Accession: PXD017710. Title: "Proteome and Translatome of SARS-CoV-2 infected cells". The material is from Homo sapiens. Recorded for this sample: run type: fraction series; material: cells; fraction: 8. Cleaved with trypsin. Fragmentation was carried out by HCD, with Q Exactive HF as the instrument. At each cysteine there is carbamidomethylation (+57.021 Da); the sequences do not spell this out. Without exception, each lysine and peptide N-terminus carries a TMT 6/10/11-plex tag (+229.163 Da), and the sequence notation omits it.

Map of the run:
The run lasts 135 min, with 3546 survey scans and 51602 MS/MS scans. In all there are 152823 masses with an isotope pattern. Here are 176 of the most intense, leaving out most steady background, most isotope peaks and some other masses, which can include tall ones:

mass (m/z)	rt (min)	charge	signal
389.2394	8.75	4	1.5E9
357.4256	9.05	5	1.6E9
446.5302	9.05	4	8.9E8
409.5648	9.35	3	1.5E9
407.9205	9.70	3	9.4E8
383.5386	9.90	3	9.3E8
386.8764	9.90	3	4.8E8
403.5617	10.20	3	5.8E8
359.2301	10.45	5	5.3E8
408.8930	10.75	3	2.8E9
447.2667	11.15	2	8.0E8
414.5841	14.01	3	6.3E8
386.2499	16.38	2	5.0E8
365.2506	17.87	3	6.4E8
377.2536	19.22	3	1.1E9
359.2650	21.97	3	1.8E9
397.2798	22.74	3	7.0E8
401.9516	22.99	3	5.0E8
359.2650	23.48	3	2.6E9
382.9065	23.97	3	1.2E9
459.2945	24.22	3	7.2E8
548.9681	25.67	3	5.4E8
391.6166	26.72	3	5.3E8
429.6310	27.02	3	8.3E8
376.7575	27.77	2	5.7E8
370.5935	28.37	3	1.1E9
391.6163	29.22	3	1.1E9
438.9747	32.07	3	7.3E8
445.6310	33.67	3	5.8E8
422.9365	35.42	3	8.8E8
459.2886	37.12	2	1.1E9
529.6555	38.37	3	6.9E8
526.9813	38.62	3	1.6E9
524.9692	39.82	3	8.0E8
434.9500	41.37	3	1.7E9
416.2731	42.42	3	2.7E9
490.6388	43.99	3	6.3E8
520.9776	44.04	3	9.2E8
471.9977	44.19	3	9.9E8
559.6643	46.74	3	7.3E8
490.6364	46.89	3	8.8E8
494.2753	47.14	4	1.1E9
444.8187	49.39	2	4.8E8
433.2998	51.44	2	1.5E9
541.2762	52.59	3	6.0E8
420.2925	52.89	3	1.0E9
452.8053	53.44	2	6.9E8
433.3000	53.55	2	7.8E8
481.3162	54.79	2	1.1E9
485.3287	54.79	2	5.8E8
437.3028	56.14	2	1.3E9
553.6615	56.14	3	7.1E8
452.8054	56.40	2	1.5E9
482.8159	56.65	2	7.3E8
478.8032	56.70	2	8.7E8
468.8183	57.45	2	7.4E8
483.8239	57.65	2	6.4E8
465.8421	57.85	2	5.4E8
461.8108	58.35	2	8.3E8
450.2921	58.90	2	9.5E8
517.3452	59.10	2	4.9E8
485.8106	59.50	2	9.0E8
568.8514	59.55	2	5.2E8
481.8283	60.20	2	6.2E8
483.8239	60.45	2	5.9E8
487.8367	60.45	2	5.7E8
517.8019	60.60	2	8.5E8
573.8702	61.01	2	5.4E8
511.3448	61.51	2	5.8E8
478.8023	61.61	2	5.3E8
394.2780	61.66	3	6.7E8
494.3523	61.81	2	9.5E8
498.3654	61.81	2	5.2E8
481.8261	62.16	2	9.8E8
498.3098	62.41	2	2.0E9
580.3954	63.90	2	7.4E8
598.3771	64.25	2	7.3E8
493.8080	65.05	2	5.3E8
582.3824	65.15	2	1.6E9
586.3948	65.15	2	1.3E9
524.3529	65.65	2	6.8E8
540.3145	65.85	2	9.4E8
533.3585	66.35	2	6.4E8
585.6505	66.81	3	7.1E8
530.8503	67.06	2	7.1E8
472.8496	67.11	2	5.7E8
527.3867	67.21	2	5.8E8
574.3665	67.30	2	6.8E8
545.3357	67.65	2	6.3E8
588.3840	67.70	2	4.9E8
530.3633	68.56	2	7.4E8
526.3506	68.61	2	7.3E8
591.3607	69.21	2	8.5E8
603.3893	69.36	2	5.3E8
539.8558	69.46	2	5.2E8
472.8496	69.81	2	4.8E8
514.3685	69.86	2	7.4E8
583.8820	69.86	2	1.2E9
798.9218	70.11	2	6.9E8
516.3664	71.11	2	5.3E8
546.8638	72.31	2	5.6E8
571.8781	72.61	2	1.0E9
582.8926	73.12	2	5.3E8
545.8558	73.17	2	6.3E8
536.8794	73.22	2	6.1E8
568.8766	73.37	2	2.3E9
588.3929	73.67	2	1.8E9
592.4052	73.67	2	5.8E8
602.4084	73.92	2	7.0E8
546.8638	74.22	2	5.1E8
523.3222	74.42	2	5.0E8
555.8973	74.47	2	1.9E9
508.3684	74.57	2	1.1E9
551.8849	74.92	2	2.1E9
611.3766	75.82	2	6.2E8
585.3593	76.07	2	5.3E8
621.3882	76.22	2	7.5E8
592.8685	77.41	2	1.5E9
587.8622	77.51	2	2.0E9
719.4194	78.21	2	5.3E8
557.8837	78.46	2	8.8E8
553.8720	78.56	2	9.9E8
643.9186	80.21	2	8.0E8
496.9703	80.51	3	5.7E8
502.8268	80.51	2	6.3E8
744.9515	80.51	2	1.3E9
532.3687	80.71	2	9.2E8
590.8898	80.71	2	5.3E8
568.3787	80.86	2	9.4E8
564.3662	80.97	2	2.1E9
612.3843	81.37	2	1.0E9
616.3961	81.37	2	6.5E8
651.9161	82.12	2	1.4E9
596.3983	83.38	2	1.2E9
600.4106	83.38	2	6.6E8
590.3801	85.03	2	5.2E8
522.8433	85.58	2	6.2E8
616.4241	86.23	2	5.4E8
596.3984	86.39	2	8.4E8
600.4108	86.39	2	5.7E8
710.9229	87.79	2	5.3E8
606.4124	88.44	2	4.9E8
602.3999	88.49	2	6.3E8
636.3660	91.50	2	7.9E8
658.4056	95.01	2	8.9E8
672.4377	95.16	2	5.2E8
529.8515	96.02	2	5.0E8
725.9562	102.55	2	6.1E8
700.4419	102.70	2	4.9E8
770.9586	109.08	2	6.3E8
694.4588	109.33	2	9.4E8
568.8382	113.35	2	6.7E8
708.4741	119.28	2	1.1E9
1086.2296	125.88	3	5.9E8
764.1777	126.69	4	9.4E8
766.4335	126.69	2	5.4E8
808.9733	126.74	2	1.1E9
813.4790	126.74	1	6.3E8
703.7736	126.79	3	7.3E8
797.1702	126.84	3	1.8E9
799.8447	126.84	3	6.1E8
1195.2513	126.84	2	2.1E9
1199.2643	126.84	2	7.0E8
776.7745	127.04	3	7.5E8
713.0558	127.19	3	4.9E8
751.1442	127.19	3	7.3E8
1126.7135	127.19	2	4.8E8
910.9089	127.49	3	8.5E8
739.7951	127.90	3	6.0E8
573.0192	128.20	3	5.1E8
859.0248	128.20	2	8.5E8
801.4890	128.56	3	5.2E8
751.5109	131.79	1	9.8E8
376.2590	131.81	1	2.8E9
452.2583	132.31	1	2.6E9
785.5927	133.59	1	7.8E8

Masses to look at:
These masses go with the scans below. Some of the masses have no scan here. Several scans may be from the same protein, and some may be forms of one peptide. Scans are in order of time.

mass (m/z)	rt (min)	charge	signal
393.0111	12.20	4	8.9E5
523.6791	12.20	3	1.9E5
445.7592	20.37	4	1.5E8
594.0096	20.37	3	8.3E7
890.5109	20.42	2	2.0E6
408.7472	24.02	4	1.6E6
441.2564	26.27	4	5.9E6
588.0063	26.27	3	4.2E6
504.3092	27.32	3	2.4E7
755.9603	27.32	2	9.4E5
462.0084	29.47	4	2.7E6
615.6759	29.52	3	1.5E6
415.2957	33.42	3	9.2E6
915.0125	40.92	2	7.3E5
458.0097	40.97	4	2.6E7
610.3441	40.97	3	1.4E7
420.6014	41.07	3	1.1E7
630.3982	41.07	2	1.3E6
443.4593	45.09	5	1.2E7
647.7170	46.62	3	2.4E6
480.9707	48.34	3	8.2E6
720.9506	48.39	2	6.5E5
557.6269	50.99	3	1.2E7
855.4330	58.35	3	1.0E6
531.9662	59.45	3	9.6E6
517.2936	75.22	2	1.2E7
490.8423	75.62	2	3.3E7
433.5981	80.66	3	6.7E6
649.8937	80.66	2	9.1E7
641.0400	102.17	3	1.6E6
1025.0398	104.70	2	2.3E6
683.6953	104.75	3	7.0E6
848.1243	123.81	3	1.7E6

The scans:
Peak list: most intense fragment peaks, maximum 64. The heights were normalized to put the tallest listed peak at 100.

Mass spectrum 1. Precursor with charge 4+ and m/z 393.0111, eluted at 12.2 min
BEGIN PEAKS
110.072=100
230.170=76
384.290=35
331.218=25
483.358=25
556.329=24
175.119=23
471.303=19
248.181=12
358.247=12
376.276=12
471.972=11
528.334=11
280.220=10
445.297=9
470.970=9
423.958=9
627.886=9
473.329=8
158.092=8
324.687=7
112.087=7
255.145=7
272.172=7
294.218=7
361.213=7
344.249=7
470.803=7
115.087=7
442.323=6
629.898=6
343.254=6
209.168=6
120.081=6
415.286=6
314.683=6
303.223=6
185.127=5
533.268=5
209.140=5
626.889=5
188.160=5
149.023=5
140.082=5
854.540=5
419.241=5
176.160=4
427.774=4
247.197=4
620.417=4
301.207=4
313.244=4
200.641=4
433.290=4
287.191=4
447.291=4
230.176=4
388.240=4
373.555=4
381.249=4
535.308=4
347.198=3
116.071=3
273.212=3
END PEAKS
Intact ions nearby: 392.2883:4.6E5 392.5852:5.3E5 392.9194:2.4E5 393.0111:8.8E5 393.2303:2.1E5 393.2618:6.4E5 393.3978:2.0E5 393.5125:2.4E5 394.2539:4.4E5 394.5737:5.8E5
Top hit: KQPQKPR
Probability correct: 0.90
Protein: Ribosome quality control complex subunit NEMF (NEMF, O60524)
Explained peaks: 230.170 -> whole tag; 175.119 -> y1; 358.247 -> b2++; 158.092 -> y1-NH3; 112.087 -> Imm-R-NH3; 255.145 -> y2-NH3; 272.172 -> y2; 294.218 -> b1++; 470.803 -> b4++; 854.540 -> y5; 427.774 -> y5++; 433.290 -> b5+++

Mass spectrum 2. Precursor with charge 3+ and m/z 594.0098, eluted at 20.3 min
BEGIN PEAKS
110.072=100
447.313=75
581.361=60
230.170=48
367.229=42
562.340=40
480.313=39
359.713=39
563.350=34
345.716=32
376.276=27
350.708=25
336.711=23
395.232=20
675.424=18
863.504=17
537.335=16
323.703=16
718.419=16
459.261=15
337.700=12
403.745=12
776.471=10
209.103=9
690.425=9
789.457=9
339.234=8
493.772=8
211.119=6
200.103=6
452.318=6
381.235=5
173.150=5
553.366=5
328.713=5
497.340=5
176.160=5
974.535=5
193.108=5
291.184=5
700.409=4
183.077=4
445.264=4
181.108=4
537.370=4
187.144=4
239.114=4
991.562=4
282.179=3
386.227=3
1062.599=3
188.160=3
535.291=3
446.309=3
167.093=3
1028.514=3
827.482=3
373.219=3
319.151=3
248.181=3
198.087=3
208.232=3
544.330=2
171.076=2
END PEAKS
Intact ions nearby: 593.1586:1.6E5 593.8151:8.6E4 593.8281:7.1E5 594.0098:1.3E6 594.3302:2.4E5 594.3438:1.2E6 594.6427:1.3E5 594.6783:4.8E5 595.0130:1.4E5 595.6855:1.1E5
Top hit: HLTHAQSTLDAK
Probability correct: 0.99
Protein: 3-beta-hydroxysteroid-Delta(8),Delta(7)-isomerase (EBP, Q15125)
Explained peaks: 110.072 -> Imm-H; 447.313 -> y2; 581.361 -> b3; 230.170 -> whole tag; 367.229 -> b1; 562.340 -> y3; 480.313 -> b2; 359.713 -> b4++; 563.350 -> b3-H2O; 376.276 -> y1; 350.708 -> b4-H2O++; 395.232 -> b5++; 675.424 -> y4; 863.504 -> y6; 718.419 -> b4; 459.261 -> b6++; 776.471 -> y5; 209.103 -> internal-HA; 690.425 -> a4; 789.457 -> b5; 339.234 -> a1; 493.772 -> b7-H2O++; 211.119 -> internal-TH-CO; 200.103 -> internal-AQ; 452.318 -> a2; 553.366 -> a3; 974.535 -> y7-NH3; 291.184 -> b3++; 700.409 -> b4-H2O; 181.108 -> internal-HA-CO; 239.114 -> internal-TH; 991.562 -> y7; 282.179 -> b3-H2O++; 386.227 -> b5-H2O++; 1062.599 -> y8; 544.330 -> y3-H2O

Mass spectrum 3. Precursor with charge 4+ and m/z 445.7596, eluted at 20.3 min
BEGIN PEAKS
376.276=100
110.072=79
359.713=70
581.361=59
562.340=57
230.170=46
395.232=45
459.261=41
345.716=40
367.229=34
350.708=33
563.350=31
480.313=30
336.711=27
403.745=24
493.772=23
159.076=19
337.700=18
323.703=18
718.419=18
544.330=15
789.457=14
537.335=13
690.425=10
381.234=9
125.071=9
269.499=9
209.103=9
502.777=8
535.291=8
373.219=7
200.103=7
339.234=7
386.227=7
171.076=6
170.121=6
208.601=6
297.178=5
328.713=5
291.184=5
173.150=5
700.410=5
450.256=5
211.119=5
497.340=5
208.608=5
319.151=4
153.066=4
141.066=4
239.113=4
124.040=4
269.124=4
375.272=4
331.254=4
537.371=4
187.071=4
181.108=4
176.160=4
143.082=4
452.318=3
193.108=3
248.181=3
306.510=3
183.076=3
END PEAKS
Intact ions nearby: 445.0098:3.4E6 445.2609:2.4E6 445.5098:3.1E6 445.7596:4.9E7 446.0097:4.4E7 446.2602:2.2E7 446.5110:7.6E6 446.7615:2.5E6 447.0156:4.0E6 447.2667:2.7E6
Same neutral mass as scan 2, in a different charge state and at about the same time. Recurring here: that scan's b3++, b4, b4++, b5, b5++, b6++, y1 and y3.
Top hit: HLTHAQSTLDAK
Probability correct: 0.99
Protein: 3-beta-hydroxysteroid-Delta(8),Delta(7)-isomerase (EBP, Q15125)
Explained peaks: 376.276 -> y1; 110.072 -> Imm-H; 359.713 -> b4++; 581.361 -> b3; 562.340 -> y3; 230.170 -> whole tag; 395.232 -> b5++; 459.261 -> b6++; 367.229 -> b1; 350.708 -> b4-H2O++; 563.350 -> b3-H2O; 480.313 -> b2; 493.772 -> b7-H2O++; 159.076 -> internal-DA-CO; 718.419 -> b4; 544.330 -> y3-H2O; 789.457 -> b5; 690.425 -> a4; 209.103 -> internal-HA; 502.777 -> b7++; 200.103 -> internal-AQ; 339.234 -> a1; 386.227 -> b5-H2O++; 291.184 -> b3++; 700.410 -> b4-H2O; 450.256 -> b6-H2O++; 211.119 -> internal-TH-CO; 239.113 -> internal-TH; 187.071 -> internal-DA; 181.108 -> internal-HA-CO; 452.318 -> a2; 306.510 -> b6+++

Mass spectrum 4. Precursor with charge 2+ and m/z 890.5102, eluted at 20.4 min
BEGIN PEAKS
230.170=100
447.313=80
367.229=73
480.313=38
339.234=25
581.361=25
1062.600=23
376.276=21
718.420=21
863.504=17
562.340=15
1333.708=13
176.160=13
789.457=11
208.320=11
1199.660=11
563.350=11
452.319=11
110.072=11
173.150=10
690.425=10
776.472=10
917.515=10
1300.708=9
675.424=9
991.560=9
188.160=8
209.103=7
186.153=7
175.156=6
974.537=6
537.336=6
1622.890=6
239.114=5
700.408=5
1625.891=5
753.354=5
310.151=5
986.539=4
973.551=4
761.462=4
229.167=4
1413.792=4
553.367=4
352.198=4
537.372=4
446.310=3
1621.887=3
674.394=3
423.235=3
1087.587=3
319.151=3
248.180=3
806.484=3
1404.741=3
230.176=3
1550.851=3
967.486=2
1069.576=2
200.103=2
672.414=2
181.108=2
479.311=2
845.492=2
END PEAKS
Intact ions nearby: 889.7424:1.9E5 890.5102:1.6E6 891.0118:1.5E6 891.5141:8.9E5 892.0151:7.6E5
Same neutral mass as scan 2, in a different charge state and at about the same time. Recurring here: scan 2's y1, y2, y3, y4, y5, y6, y7 and y8.
Top hit: HLTHAQSTLDAK
Probability correct: 0.99
Protein: 3-beta-hydroxysteroid-Delta(8),Delta(7)-isomerase (EBP, Q15125)
Explained peaks: 230.170 -> whole tag; 447.313 -> y2; 367.229 -> b1; 480.313 -> b2; 339.234 -> a1; 581.361 -> b3; 1062.600 -> y8; 376.276 -> y1; 718.420 -> b4; 863.504 -> y6; 562.340 -> y3; 1333.708 -> b10; 789.457 -> b5; 1199.660 -> y9; 563.350 -> b3-H2O; 452.319 -> a2; 110.072 -> Imm-H; 690.425 -> a4; 776.472 -> y5; 917.515 -> b6; 1300.708 -> y10; 675.424 -> y4; 991.560 -> y7; 209.103 -> internal-HA; 974.537 -> y7-NH3; 239.114 -> internal-TH; 700.408 -> b4-H2O; 310.151 -> internal-THA; 986.539 -> b7-H2O; 973.551 -> y7-H2O; 761.462 -> a5; 1413.792 -> y11; 553.367 -> a3; 352.198 -> internal-LTH; 423.235 -> internal-LTHA; 1087.587 -> b8-H2O; 1404.741 -> b11; 200.103 -> internal-AQ; 181.108 -> internal-HA-CO; 845.492 -> y6-H2O

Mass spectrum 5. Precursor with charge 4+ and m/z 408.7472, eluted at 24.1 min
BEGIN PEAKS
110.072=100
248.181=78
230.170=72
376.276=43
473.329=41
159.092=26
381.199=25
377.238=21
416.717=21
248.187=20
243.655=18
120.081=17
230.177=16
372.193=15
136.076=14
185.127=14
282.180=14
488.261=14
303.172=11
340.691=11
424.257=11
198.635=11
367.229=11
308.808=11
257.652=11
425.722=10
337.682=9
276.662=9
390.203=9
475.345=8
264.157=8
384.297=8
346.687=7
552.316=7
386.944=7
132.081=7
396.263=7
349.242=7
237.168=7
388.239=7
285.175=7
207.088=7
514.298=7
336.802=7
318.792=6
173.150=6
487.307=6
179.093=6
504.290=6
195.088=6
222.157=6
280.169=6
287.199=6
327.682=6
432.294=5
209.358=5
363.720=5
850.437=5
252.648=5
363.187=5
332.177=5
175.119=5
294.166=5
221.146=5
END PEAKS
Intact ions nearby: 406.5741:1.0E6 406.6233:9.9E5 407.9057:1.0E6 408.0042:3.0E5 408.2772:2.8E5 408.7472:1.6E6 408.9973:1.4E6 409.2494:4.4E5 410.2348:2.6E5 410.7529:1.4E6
Top hit: HHTSSAIPVPK
Probability correct: 0.99
Protein: UV radiation resistance-associated gene protein (UVRAG, Q9P2Y5)
Explained peaks: 110.072 -> Imm-H; 230.170 -> whole tag; 376.276 -> y1; 473.329 -> y2; 381.199 -> b5-H2O++; 416.717 -> b6-H2O++; 282.180 -> internal-AIP; 303.172 -> b3++; 367.229 -> b1; 425.722 -> b6++; 337.682 -> b4-H2O++; 390.203 -> b5++; 346.687 -> b4++; 237.168 -> y2++; 504.290 -> b2; 850.437 -> b6; 252.648 -> b2++; 294.166 -> b3-H2O++

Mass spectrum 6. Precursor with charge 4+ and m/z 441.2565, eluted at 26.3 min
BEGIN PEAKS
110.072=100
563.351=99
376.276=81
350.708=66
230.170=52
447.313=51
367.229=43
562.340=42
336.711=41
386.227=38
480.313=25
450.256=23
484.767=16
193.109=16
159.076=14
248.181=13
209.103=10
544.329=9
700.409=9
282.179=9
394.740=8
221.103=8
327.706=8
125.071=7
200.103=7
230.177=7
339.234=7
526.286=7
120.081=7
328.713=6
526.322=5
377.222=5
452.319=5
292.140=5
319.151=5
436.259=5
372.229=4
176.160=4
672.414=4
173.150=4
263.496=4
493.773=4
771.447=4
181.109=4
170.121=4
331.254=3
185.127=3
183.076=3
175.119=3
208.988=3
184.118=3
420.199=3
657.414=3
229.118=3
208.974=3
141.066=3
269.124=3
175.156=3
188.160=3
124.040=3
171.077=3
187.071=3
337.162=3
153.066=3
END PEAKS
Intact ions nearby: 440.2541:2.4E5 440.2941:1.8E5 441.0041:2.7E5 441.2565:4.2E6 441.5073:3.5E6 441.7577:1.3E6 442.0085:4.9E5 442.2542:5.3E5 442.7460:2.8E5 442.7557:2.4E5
Against scan 4, this peptide measures about 18.01 Da lighter. The peaks in common include that scan's b1, b2, y1, y2 and y3. Shifted by that mass: that scan's b3 to 563.351, b4 to 700.409, b5 to 771.447.
Top hit: HLT[-18.0106]HAQSTLDAK
Probability correct: 0.90
Protein: 3-beta-hydroxysteroid-Delta(8),Delta(7)-isomerase (EBP, Q15125)
Explained peaks: 110.072 -> Imm-H; 563.351 -> b3; 376.276 -> y1; 350.708 -> b4++; 230.170 -> whole tag; 447.313 -> y2; 367.229 -> b1; 562.340 -> y3; 386.227 -> b5++; 480.313 -> b2; 450.256 -> b6++; 484.767 -> b7-H2O++; 193.109 -> internal-T[-18.0106]H-CO; 159.076 -> internal-DA-CO; 209.103 -> internal-HA; 544.329 -> y3-H2O; 700.409 -> b4; 282.179 -> b3++; 221.103 -> internal-T[-18.0106]H; 200.103 -> internal-AQ; 339.234 -> a1; 377.222 -> b5-H2O++; 452.319 -> a2; 292.140 -> internal-T[-18.0106]HA; 672.414 -> a4; 493.773 -> b7++; 771.447 -> b5; 181.109 -> internal-HA-CO; 184.118 -> b1++; 420.199 -> internal-T[-18.0106]HAQ; 657.414 -> y4-H2O; 229.118 -> internal-LD; 187.071 -> internal-DA; 337.162 -> internal-HAQ

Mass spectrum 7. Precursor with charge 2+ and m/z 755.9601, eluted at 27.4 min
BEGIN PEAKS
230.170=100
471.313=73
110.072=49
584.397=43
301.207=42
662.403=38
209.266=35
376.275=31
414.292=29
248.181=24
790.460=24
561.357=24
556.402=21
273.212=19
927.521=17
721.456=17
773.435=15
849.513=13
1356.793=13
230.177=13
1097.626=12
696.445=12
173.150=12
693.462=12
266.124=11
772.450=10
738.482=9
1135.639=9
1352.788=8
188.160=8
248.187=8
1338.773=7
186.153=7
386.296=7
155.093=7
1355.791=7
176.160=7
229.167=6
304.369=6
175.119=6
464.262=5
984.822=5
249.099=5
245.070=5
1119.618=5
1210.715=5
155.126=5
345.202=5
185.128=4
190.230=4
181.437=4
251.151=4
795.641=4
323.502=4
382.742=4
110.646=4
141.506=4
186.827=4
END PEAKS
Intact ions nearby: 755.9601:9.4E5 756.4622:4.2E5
Top hit: ALGIHQTGQK
Probability correct: 0.99
Protein: Transcriptional regulator QRICH1 (QRICH1, Q2TAL8)
Explained peaks: 230.170 -> whole tag; 471.313 -> b3; 110.072 -> Imm-H; 584.397 -> b4; 301.207 -> b1; 662.403 -> y4; 376.275 -> y1; 414.292 -> b2; 790.460 -> y5; 561.357 -> y3; 556.402 -> a4; 273.212 -> a1; 927.521 -> y6; 721.456 -> b5; 773.435 -> y5-NH3; 849.513 -> b6; 1097.626 -> y8; 693.462 -> a5; 266.124 -> internal-HQ; 772.450 -> y5-H2O; 1135.639 -> b9; 386.296 -> a2; 464.262 -> y6++; 1210.715 -> y9; 251.151 -> internal-IH

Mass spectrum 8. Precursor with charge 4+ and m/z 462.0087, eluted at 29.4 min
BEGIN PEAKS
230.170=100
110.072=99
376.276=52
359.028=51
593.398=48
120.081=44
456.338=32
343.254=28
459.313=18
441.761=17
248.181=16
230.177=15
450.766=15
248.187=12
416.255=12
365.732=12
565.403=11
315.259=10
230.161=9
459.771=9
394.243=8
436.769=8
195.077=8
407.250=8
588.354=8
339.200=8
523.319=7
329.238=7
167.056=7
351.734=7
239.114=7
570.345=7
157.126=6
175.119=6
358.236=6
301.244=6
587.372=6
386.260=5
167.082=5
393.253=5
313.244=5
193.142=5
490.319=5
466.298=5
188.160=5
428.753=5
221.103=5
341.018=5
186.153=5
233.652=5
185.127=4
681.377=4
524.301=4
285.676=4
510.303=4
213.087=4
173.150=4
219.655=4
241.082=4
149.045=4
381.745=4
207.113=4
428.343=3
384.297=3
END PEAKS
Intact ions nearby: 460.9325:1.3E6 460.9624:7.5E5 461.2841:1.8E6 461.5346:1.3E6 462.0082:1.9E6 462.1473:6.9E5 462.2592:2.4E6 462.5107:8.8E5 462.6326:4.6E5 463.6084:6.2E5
Top hit: IIHHTSFQEM[+15.9949]K
Probability correct: 0.99
Protein: Sulfotransferase 1E1 (SULT1E1, P49888)
Explained peaks: 230.170 -> whole tag; 110.072 -> Imm-H; 376.276 -> y1; 593.398 -> b3; 120.081 -> Imm-F; 456.338 -> b2; 343.254 -> b1; 459.313 -> y2-CH4SO; 450.766 -> b6-H2O++; 416.255 -> b5++; 365.732 -> b4++; 565.403 -> a3; 315.259 -> a1; 459.771 -> b6++; 407.250 -> b5-H2O++; 588.354 -> y3-CH4SO; 239.114 -> internal-HT; 221.103 -> internal-HT-H2O; 524.301 -> b7-H2O++; 428.343 -> a2

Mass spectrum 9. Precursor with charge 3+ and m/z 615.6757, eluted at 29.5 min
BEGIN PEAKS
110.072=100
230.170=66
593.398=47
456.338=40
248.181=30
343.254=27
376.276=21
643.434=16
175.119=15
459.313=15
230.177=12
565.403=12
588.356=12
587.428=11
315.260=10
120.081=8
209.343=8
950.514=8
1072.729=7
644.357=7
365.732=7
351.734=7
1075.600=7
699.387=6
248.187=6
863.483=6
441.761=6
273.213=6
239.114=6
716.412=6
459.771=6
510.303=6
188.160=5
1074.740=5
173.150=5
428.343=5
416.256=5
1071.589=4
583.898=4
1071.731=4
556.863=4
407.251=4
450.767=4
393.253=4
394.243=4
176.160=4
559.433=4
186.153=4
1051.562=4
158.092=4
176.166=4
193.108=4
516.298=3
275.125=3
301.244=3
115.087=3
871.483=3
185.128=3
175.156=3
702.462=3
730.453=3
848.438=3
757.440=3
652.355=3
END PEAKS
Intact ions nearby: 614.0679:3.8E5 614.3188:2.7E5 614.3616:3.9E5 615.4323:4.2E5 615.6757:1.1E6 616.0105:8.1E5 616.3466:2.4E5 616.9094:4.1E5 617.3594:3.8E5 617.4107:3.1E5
Same neutral mass as scan 8, in a different charge state and at about the same time. Shared peaks include that scan's b1, b2, b3, b4++, b5++, b6++ and y1.
Top hit: IIHHTSFQEM[+15.9949]K
Probability correct: 0.99
Protein: Sulfotransferase 1E1 (SULT1E1, P49888)
Explained peaks: 110.072 -> Imm-H; 230.170 -> whole tag; 593.398 -> b3; 456.338 -> b2; 343.254 -> b1; 376.276 -> y1; 459.313 -> y2-CH4SO; 565.403 -> a3; 588.356 -> y3-CH4SO; 315.260 -> a1; 120.081 -> Imm-F; 950.514 -> y6-CH4SO; 365.732 -> b4++; 863.483 -> y5-CH4SO; 239.114 -> internal-HT; 716.412 -> y4-CH4SO; 459.771 -> b6++; 428.343 -> a2; 416.256 -> b5++; 407.251 -> b5-H2O++; 450.767 -> b6-H2O++; 1051.562 -> y7-CH4SO; 275.125 -> internal-HH; 702.462 -> a4; 730.453 -> b4; 652.355 -> y3

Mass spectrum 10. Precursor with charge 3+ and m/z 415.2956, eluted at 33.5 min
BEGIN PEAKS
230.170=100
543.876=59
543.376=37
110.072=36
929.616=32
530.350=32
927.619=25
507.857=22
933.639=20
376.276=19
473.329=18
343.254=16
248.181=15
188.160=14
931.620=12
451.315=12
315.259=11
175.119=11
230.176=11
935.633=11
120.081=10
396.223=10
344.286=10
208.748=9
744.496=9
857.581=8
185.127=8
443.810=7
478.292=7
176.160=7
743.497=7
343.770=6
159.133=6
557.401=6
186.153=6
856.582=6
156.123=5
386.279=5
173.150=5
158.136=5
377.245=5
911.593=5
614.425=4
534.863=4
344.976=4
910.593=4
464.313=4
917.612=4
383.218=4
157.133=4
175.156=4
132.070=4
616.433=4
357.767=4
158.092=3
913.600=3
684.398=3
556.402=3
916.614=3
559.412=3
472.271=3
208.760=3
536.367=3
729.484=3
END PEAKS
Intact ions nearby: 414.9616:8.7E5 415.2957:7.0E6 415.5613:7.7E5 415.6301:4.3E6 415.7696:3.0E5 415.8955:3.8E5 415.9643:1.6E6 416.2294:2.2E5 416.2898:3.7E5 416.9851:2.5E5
Top hit: no reliable match

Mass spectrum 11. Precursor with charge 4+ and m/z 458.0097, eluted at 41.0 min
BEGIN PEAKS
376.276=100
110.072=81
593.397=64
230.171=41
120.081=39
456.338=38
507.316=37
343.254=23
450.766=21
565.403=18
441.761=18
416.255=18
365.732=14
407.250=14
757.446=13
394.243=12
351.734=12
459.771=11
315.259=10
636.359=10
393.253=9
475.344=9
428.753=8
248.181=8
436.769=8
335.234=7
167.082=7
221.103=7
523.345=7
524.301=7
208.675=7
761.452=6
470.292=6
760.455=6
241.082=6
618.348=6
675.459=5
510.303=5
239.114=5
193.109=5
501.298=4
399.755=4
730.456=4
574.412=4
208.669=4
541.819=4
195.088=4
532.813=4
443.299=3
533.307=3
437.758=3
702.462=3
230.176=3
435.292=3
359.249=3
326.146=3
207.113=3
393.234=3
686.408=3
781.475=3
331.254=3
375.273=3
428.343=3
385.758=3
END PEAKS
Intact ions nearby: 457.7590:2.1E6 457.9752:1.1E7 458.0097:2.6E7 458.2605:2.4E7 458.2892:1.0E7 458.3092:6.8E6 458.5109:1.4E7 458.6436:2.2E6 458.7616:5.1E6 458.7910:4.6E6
Relative to scan 9, the neutral mass is about 16.00 Da lighter. The peaks in common include scan 9's b1, b2, b3, b4, b4++, b5++, b6++ and y1. Moved by the same mass: scan 9's y3 to 636.359.
Top hit: IIHHTSFQEMK
Probability correct: 0.99
Protein: Sulfotransferase 1E1 (SULT1E1, P49888)
Explained peaks: 376.276 -> y1; 110.072 -> Imm-H; 593.397 -> b3; 230.171 -> whole tag; 120.081 -> Imm-F; 456.338 -> b2; 507.316 -> y2; 343.254 -> b1; 450.766 -> b6-H2O++; 565.403 -> a3; 416.255 -> b5++; 365.732 -> b4++; 407.250 -> b5-H2O++; 459.771 -> b6++; 315.259 -> a1; 636.359 -> y3; 221.103 -> internal-HT-H2O; 524.301 -> b7-H2O++; 618.348 -> y3-H2O; 239.114 -> internal-HT; 730.456 -> b4; 533.307 -> b7++; 702.462 -> a4; 359.249 -> y1-NH3; 326.146 -> internal-HTS; 428.343 -> a2

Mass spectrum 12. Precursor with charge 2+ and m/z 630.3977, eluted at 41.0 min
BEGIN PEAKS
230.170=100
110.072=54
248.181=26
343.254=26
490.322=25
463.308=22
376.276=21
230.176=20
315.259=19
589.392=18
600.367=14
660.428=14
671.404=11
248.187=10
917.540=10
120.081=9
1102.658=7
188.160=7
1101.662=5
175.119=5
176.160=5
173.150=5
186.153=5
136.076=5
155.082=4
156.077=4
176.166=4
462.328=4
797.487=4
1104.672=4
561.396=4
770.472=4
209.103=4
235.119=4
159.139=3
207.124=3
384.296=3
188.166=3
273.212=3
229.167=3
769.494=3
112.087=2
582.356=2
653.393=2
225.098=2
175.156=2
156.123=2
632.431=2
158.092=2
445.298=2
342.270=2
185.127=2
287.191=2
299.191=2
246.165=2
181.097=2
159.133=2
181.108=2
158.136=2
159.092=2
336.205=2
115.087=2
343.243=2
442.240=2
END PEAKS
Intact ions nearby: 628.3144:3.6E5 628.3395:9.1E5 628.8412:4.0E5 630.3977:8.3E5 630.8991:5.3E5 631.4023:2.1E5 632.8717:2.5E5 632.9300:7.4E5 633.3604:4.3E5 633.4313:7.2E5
Top hit: IFVAHSK
Probability correct: 0.99
Protein: Breast cancer anti-estrogen resistance protein 1 (BCAR1, P56945) (or a close relative)
Explained peaks: 230.170 -> whole tag; 110.072 -> Imm-H; 343.254 -> b1; 490.322 -> b2; 463.308 -> y2; 376.276 -> y1; 315.259 -> a1; 589.392 -> b3; 600.367 -> y3; 660.428 -> b4; 671.404 -> y4; 917.540 -> y6; 120.081 -> Imm-F; 462.328 -> a2; 797.487 -> b5; 561.396 -> a3; 770.472 -> y5; 209.103 -> internal-AH; 769.494 -> a5; 582.356 -> y3-H2O; 653.393 -> y4-H2O; 225.098 -> internal-HS; 632.431 -> a4; 445.298 -> y2-H2O; 181.108 -> internal-AH-CO; 336.205 -> y4++

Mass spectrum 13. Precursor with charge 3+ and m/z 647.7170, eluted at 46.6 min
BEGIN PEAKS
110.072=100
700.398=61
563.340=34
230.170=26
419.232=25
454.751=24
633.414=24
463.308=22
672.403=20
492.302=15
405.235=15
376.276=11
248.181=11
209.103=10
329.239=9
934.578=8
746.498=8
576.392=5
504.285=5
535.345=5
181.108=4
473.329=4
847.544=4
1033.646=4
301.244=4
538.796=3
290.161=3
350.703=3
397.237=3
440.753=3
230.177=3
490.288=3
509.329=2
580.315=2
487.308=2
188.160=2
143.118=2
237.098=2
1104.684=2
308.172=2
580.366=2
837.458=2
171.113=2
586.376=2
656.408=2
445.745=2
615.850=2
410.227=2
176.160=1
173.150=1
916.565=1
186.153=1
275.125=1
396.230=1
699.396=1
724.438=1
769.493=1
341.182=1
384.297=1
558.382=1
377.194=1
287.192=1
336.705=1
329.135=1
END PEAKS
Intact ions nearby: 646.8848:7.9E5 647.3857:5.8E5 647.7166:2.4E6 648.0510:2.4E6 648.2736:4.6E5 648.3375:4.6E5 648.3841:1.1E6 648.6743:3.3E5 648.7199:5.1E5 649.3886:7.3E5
Top hit: VYAHHAVSTLGISK
Probability correct: 0.99
Protein: Inactive hydroxysteroid dehydrogenase-like protein 1 (HSDL1, Q3SXM5)
Explained peaks: 110.072 -> Imm-H; 700.398 -> b4; 563.340 -> b3; 230.170 -> whole tag; 419.232 -> b5++; 454.751 -> b6++; 633.414 -> y4; 463.308 -> y2; 672.403 -> a4; 492.302 -> b2; 376.276 -> y1; 209.103 -> internal-AH; 329.239 -> b1; 934.578 -> y7; 746.498 -> y5; 576.392 -> y3; 504.285 -> b7++; 535.345 -> a3; 181.108 -> internal-AH-CO; 847.544 -> y6; 1033.646 -> y8; 301.244 -> a1; 538.796 -> b8-H2O++; 350.703 -> b4++; 143.118 -> internal-AV-CO; 1104.684 -> y9; 308.172 -> internal-HAV; 837.458 -> b5; 171.113 -> internal-AV; 445.745 -> b6-H2O++; 410.227 -> b5-H2O++; 916.565 -> y7-H2O; 275.125 -> internal-HH; 558.382 -> y3-H2O

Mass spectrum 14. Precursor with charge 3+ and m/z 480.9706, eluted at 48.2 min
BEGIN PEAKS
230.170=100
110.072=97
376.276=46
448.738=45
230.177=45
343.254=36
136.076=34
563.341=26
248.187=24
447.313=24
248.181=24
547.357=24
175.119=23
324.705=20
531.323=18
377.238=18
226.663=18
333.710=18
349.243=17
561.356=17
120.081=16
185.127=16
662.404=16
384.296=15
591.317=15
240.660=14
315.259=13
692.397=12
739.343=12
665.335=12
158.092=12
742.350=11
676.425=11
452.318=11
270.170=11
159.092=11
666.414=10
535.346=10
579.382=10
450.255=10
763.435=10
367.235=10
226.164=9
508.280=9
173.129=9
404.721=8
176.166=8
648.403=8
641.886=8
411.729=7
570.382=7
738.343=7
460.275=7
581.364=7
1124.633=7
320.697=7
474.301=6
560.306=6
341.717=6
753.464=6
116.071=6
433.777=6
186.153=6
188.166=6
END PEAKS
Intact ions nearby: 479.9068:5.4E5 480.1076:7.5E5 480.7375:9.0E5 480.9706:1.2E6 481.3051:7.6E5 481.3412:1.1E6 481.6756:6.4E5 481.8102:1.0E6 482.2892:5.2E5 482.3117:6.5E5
Top hit: LHVSITNAK
Probability correct: 0.99
Protein: Patatin-like phospholipase domain-containing protein 4 (PNPLA4, P41247)
Explained peaks: 230.170 -> whole tag; 110.072 -> Imm-H; 376.276 -> y1; 343.254 -> b1; 447.313 -> y2; 324.705 -> b4-H2O++; 333.710 -> b4++; 561.356 -> y3; 662.404 -> y4; 240.660 -> b2++; 315.259 -> a1; 452.318 -> a2; 666.414 -> b4; 579.382 -> b3; 648.403 -> b4-H2O

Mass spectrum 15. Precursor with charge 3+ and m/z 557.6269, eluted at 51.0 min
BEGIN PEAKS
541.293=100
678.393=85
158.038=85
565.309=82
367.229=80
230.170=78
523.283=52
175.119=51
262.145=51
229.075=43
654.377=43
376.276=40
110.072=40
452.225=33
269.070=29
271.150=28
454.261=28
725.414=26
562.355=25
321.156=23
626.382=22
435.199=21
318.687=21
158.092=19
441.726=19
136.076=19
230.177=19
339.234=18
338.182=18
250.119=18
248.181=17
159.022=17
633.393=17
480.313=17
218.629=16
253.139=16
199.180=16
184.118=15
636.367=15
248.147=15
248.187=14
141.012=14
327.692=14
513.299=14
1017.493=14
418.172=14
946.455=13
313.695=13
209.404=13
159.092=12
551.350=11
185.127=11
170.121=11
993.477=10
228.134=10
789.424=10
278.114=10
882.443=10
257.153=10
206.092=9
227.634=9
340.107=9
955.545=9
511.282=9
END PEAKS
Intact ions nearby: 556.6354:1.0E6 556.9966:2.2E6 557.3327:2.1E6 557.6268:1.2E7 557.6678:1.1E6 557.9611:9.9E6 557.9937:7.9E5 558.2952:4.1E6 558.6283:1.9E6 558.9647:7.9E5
Top hit: unassigned

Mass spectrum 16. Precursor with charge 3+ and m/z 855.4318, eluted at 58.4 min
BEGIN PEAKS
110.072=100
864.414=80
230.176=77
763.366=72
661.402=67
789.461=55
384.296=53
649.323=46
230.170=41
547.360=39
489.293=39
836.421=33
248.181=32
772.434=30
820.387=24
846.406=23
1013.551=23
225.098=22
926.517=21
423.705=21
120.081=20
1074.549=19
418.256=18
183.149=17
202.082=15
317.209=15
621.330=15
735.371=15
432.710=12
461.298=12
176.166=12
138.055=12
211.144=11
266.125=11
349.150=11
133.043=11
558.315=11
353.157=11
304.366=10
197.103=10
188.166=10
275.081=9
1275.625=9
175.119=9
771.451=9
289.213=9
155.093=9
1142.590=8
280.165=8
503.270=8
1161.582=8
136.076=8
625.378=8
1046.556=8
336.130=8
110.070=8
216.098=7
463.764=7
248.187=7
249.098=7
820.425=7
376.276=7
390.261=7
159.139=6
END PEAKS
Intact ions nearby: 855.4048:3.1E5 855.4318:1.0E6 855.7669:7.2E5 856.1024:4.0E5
Top hit: not identified

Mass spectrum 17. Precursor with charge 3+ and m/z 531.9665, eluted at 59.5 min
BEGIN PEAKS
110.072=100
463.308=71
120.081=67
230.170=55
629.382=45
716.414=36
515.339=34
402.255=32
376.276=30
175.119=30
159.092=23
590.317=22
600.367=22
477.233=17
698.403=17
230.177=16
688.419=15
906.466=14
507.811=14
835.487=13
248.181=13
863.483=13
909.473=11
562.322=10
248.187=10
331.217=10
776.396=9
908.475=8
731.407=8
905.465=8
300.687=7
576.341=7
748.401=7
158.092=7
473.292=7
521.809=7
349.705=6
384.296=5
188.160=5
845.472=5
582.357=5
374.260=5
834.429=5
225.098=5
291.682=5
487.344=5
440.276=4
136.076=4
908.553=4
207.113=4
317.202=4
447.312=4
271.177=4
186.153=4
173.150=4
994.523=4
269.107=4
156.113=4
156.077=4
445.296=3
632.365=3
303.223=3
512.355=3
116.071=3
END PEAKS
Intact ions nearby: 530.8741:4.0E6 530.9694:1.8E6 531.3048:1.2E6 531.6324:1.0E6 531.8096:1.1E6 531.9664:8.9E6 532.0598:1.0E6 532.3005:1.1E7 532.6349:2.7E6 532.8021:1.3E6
Top hit: TALNSFMHSK
Probability correct: 0.99
Protein: Ribosome quality control complex subunit NEMF (NEMF, O60524)
Explained peaks: 110.072 -> Imm-H; 463.308 -> y2; 120.081 -> Imm-F; 230.170 -> whole tag; 629.382 -> b4; 716.414 -> b5; 515.339 -> b3; 402.255 -> b2; 376.276 -> y1; 600.367 -> y3; 698.403 -> b5-H2O; 688.419 -> a5; 835.487 -> a6; 863.483 -> b6; 331.217 -> b1; 731.407 -> y4; 300.687 -> y3++; 845.472 -> b6-H2O; 582.357 -> y3-H2O; 374.260 -> a2; 225.098 -> internal-HS; 291.682 -> y3-H2O++; 487.344 -> a3; 994.523 -> b7; 269.107 -> internal-MH; 445.296 -> y2-H2O; 303.223 -> a1

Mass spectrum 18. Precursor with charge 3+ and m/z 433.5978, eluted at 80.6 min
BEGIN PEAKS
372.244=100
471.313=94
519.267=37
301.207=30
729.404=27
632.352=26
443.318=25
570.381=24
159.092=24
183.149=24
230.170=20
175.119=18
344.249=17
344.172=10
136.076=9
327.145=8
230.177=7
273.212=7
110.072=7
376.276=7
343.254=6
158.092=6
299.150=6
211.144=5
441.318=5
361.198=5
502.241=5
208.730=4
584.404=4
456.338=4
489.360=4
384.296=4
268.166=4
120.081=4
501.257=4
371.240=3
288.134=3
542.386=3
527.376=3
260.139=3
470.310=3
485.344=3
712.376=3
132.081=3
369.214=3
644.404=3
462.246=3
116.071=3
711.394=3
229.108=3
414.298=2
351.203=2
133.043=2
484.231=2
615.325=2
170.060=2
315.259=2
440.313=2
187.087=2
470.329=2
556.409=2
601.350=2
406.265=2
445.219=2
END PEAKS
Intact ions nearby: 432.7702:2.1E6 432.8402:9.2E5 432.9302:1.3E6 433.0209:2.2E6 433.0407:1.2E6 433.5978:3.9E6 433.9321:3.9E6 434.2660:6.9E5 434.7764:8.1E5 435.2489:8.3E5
Top hit: AAVVPLGTWR
Probability correct: 0.99
Protein: 3-beta-hydroxysteroid-Delta(8),Delta(7)-isomerase (EBP, Q15125)
Explained peaks: 372.244 -> b2; 471.313 -> b3; 519.267 -> y4; 301.207 -> b1; 729.404 -> y6; 632.352 -> y5; 443.318 -> a3; 570.381 -> b4; 159.092 -> Imm-W; 183.149 -> internal-PL-CO; 230.170 -> whole tag; 175.119 -> y1; 344.249 -> a2; 344.172 -> y2-NH3; 273.212 -> a1; 158.092 -> y1-NH3; 211.144 -> internal-PL; 361.198 -> y2; 502.241 -> y4-NH3; 268.166 -> internal-PLG; 501.257 -> y4-H2O; 288.134 -> internal-TW; 542.386 -> a4; 260.139 -> y4++; 712.376 -> y6-NH3; 369.214 -> internal-PLGT; 462.246 -> y3; 711.394 -> y6-H2O; 615.325 -> y5-NH3; 445.219 -> y3-NH3

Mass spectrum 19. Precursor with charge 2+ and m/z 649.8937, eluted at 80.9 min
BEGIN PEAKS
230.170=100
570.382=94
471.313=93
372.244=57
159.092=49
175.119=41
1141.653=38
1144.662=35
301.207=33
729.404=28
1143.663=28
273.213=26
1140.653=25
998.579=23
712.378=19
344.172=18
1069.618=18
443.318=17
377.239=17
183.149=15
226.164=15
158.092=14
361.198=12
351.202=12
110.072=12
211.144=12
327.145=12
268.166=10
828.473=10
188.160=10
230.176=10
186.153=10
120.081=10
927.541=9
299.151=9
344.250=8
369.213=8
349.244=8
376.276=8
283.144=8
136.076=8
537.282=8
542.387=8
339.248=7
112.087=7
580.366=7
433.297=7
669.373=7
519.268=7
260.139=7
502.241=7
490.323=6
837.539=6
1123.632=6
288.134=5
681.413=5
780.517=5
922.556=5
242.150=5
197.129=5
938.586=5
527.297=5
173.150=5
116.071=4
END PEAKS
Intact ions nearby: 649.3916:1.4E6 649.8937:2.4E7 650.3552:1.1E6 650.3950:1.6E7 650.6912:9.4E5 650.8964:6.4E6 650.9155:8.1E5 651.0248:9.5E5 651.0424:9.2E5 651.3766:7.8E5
Same neutral mass as scan 18, at another charge and at about the same time. The peaks in common include that scan's b1, b2, b3, b4, y1, y2, y4 and y6.
Top hit: AAVVPLGTWR
Probability correct: 0.99
Protein: 3-beta-hydroxysteroid-Delta(8),Delta(7)-isomerase (EBP, Q15125)
Explained peaks: 230.170 -> whole tag; 570.382 -> b4; 471.313 -> b3; 372.244 -> b2; 159.092 -> Imm-W; 175.119 -> y1; 301.207 -> b1; 729.404 -> y6; 273.213 -> a1; 998.579 -> y9; 712.378 -> y6-NH3; 344.172 -> y2-NH3; 443.318 -> a3; 183.149 -> internal-PL-CO; 158.092 -> y1-NH3; 361.198 -> y2; 211.144 -> internal-PL; 268.166 -> internal-PLG; 828.473 -> y7; 927.541 -> y8; 344.250 -> a2; 369.213 -> internal-PLGT; 542.387 -> a4; 112.087 -> Imm-R-NH3; 519.268 -> y4; 260.139 -> internal-TW-CO; 502.241 -> y4-NH3; 837.539 -> b7; 288.134 -> internal-TW; 780.517 -> b6; 197.129 -> internal-VP; 938.586 -> b8

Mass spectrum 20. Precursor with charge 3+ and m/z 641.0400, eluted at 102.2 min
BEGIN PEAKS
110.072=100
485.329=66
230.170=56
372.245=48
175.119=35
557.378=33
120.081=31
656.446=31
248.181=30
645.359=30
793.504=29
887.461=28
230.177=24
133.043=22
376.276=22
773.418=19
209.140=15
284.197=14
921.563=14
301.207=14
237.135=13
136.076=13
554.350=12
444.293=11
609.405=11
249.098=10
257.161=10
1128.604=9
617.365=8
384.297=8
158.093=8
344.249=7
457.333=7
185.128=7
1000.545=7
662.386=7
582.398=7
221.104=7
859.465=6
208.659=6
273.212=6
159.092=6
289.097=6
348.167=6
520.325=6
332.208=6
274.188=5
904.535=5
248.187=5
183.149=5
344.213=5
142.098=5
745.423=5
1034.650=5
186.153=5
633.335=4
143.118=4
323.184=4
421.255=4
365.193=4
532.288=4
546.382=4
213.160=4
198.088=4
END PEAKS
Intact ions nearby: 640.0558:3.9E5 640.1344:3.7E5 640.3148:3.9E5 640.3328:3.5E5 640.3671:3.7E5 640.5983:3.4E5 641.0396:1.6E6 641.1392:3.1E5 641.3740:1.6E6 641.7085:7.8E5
Top hit: AAICQNLQHVLAVVR
Probability correct: 0.99
Protein: Tonsoku-like protein (TONSL, Q96HA7)
Explained peaks: 110.072 -> Imm-H; 485.329 -> b3; 230.170 -> whole tag; 372.245 -> b2; 175.119 -> y1; 557.378 -> y5; 656.446 -> y6; 645.359 -> b4; 793.504 -> y7; 887.461 -> b6; 133.043 -> Imm-C(cam); 773.418 -> b5; 209.140 -> internal-HV-CO; 284.197 -> internal-VLA; 921.563 -> y8; 301.207 -> b1; 237.135 -> internal-HV; 444.293 -> y4; 257.161 -> y2-NH3; 1128.604 -> b8; 617.365 -> a4; 158.093 -> y1-NH3; 344.249 -> a2; 457.333 -> a3; 185.128 -> internal-AI; 1000.545 -> b7; 859.465 -> a6; 273.212 -> a1; 289.097 -> internal-CQ; 274.188 -> y2; 904.535 -> y8-NH3; 745.423 -> a5; 1034.650 -> y9; 633.335 -> b9++; 421.255 -> internal-HVLA; 365.193 -> internal-QHV; 213.160 -> internal-VL

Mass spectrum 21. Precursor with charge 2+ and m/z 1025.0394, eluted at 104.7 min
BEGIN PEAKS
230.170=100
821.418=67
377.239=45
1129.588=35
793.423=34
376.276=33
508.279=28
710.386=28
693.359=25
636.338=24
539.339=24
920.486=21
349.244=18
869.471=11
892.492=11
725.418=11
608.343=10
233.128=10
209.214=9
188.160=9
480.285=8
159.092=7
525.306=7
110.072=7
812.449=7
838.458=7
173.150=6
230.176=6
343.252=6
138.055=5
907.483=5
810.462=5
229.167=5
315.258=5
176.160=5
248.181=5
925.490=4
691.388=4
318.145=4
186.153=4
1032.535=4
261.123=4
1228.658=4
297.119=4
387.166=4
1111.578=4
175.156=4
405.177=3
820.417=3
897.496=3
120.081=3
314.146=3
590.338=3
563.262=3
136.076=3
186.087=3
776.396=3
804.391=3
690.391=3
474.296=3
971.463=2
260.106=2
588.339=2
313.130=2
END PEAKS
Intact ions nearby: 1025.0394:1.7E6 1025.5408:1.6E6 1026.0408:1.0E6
Top hit: FMQGQVPYGSWYK
Probability correct: 0.99
Protein: Sulfotransferase 1E1 (SULT1E1, P49888)
Explained peaks: 230.170 -> whole tag; 821.418 -> b5; 377.239 -> b1; 1129.588 -> y7; 793.423 -> a5; 376.276 -> y1; 508.279 -> b2; 693.359 -> b4; 636.338 -> b3; 539.339 -> y2; 920.486 -> b6; 349.244 -> a1; 869.471 -> y5; 892.492 -> a6; 725.418 -> y3; 608.343 -> a3; 233.128 -> internal-PY-CO; 480.285 -> a2; 159.092 -> Imm-W; 812.449 -> y4; 318.145 -> internal-PYG; 1032.535 -> y6; 261.123 -> internal-PY; 1228.658 -> y8; 1111.578 -> y7-H2O; 405.177 -> internal-PYGS; 120.081 -> Imm-F; 314.146 -> internal-QGQ; 136.076 -> Imm-Y; 186.087 -> internal-QG; 804.391 -> b5-NH3; 260.106 -> internal-MQ

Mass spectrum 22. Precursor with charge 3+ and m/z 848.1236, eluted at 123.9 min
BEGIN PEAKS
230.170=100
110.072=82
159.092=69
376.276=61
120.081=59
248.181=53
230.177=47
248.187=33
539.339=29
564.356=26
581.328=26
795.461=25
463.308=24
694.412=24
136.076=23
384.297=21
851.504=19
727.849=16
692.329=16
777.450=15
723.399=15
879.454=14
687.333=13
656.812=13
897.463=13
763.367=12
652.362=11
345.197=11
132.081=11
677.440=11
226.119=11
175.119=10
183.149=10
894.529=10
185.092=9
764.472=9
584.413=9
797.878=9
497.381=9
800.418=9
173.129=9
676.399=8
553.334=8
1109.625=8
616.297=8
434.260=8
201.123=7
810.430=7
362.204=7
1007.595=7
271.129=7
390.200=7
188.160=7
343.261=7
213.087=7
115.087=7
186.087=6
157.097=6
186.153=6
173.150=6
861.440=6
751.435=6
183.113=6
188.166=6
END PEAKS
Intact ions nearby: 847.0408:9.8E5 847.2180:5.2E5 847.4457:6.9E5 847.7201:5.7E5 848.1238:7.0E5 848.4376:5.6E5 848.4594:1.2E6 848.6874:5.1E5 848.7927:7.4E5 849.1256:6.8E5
Top hit: FGFLTVTNLGVENMNHYK
Probability correct: 0.99
Protein: Tyrosine-protein phosphatase non-receptor type 9 (PTPN9, P43378)
Explained peaks: 230.170 -> whole tag; 110.072 -> Imm-H; 376.276 -> y1; 120.081 -> Imm-F; 539.339 -> y2; 581.328 -> b3; 795.461 -> b5; 694.412 -> b4; 136.076 -> Imm-Y; 777.450 -> b5-H2O; 894.529 -> b6; 676.399 -> y3; 553.334 -> a3; 1109.625 -> b8; 434.260 -> b2

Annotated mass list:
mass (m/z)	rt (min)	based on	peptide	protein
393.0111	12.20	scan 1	KQPQKPR	NEMF
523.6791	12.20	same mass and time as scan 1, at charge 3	KQPQKPR	NEMF
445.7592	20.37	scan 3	HLTHAQSTLDAK	EBP
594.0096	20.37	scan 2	HLTHAQSTLDAK	EBP
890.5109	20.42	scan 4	HLTHAQSTLDAK	EBP
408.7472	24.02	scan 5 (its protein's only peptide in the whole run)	HHTSSAIPVPK	UVRAG (rests on one peptide)
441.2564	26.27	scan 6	HLT[-18.0106]HAQSTLDAK	EBP
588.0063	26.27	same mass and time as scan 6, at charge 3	HLT[-18.0106]HAQSTLDAK	EBP
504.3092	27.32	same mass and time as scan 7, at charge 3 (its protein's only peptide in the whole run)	ALGIHQTGQK	QRICH1 (rests on one peptide)
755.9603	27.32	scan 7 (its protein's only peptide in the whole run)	ALGIHQTGQK	QRICH1 (rests on one peptide)
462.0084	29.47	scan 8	IIHHTSFQEM[+15.9949]K	SULT1E1
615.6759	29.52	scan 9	IIHHTSFQEM[+15.9949]K	SULT1E1
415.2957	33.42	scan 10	unassigned	-
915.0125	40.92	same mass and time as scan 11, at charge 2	IIHHTSFQEMK	SULT1E1
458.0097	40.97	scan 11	IIHHTSFQEMK	SULT1E1
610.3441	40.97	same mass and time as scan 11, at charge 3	IIHHTSFQEMK	SULT1E1
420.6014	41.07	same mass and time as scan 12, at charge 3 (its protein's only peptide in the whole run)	IFVAHSK	BCAR1 (or a close relative) (rests on one peptide)
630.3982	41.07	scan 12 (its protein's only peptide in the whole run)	IFVAHSK	BCAR1 (or a close relative) (rests on one peptide)
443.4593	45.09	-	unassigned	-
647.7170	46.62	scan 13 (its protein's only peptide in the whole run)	VYAHHAVSTLGISK	HSDL1 (rests on one peptide)
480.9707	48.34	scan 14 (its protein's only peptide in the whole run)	LHVSITNAK	PNPLA4 (rests on one peptide)
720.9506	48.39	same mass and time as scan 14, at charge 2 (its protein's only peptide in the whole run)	LHVSITNAK	PNPLA4 (rests on one peptide)
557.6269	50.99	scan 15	unassigned	-
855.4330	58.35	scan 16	unassigned	-
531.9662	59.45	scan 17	TALNSFMHSK	NEMF
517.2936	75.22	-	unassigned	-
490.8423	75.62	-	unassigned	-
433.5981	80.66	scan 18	AAVVPLGTWR	EBP
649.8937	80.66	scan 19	AAVVPLGTWR	EBP
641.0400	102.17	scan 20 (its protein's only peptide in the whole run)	AAICQNLQHVLAVVR	TONSL (rests on one peptide)
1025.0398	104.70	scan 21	FMQGQVPYGSWYK	SULT1E1
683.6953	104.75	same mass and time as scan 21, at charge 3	FMQGQVPYGSWYK	SULT1E1
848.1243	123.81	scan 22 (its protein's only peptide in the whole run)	FGFLTVTNLGVENMNHYK	PTPN9 (rests on one peptide)

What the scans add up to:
- Scans 1 and 17: 2 peptides of Ribosome quality control complex subunit NEMF (NEMF, O60524). These scans cover residues 924-930 and 1028-1037 of its 1076 residues.
- Scans 2, 3, 4, 6, 18 and 19: 2 peptides of 3-beta-hydroxysteroid-Delta(8),Delta(7)-isomerase (EBP, Q15125). These scans cover residues 53-62 and 210-221 of its 230 residues.
- Scans 8, 9, 11 and 21: 2 peptides of Sulfotransferase 1E1 (SULT1E1, P49888). These scans cover residues 161-173 and 222-232 of its 294 residues.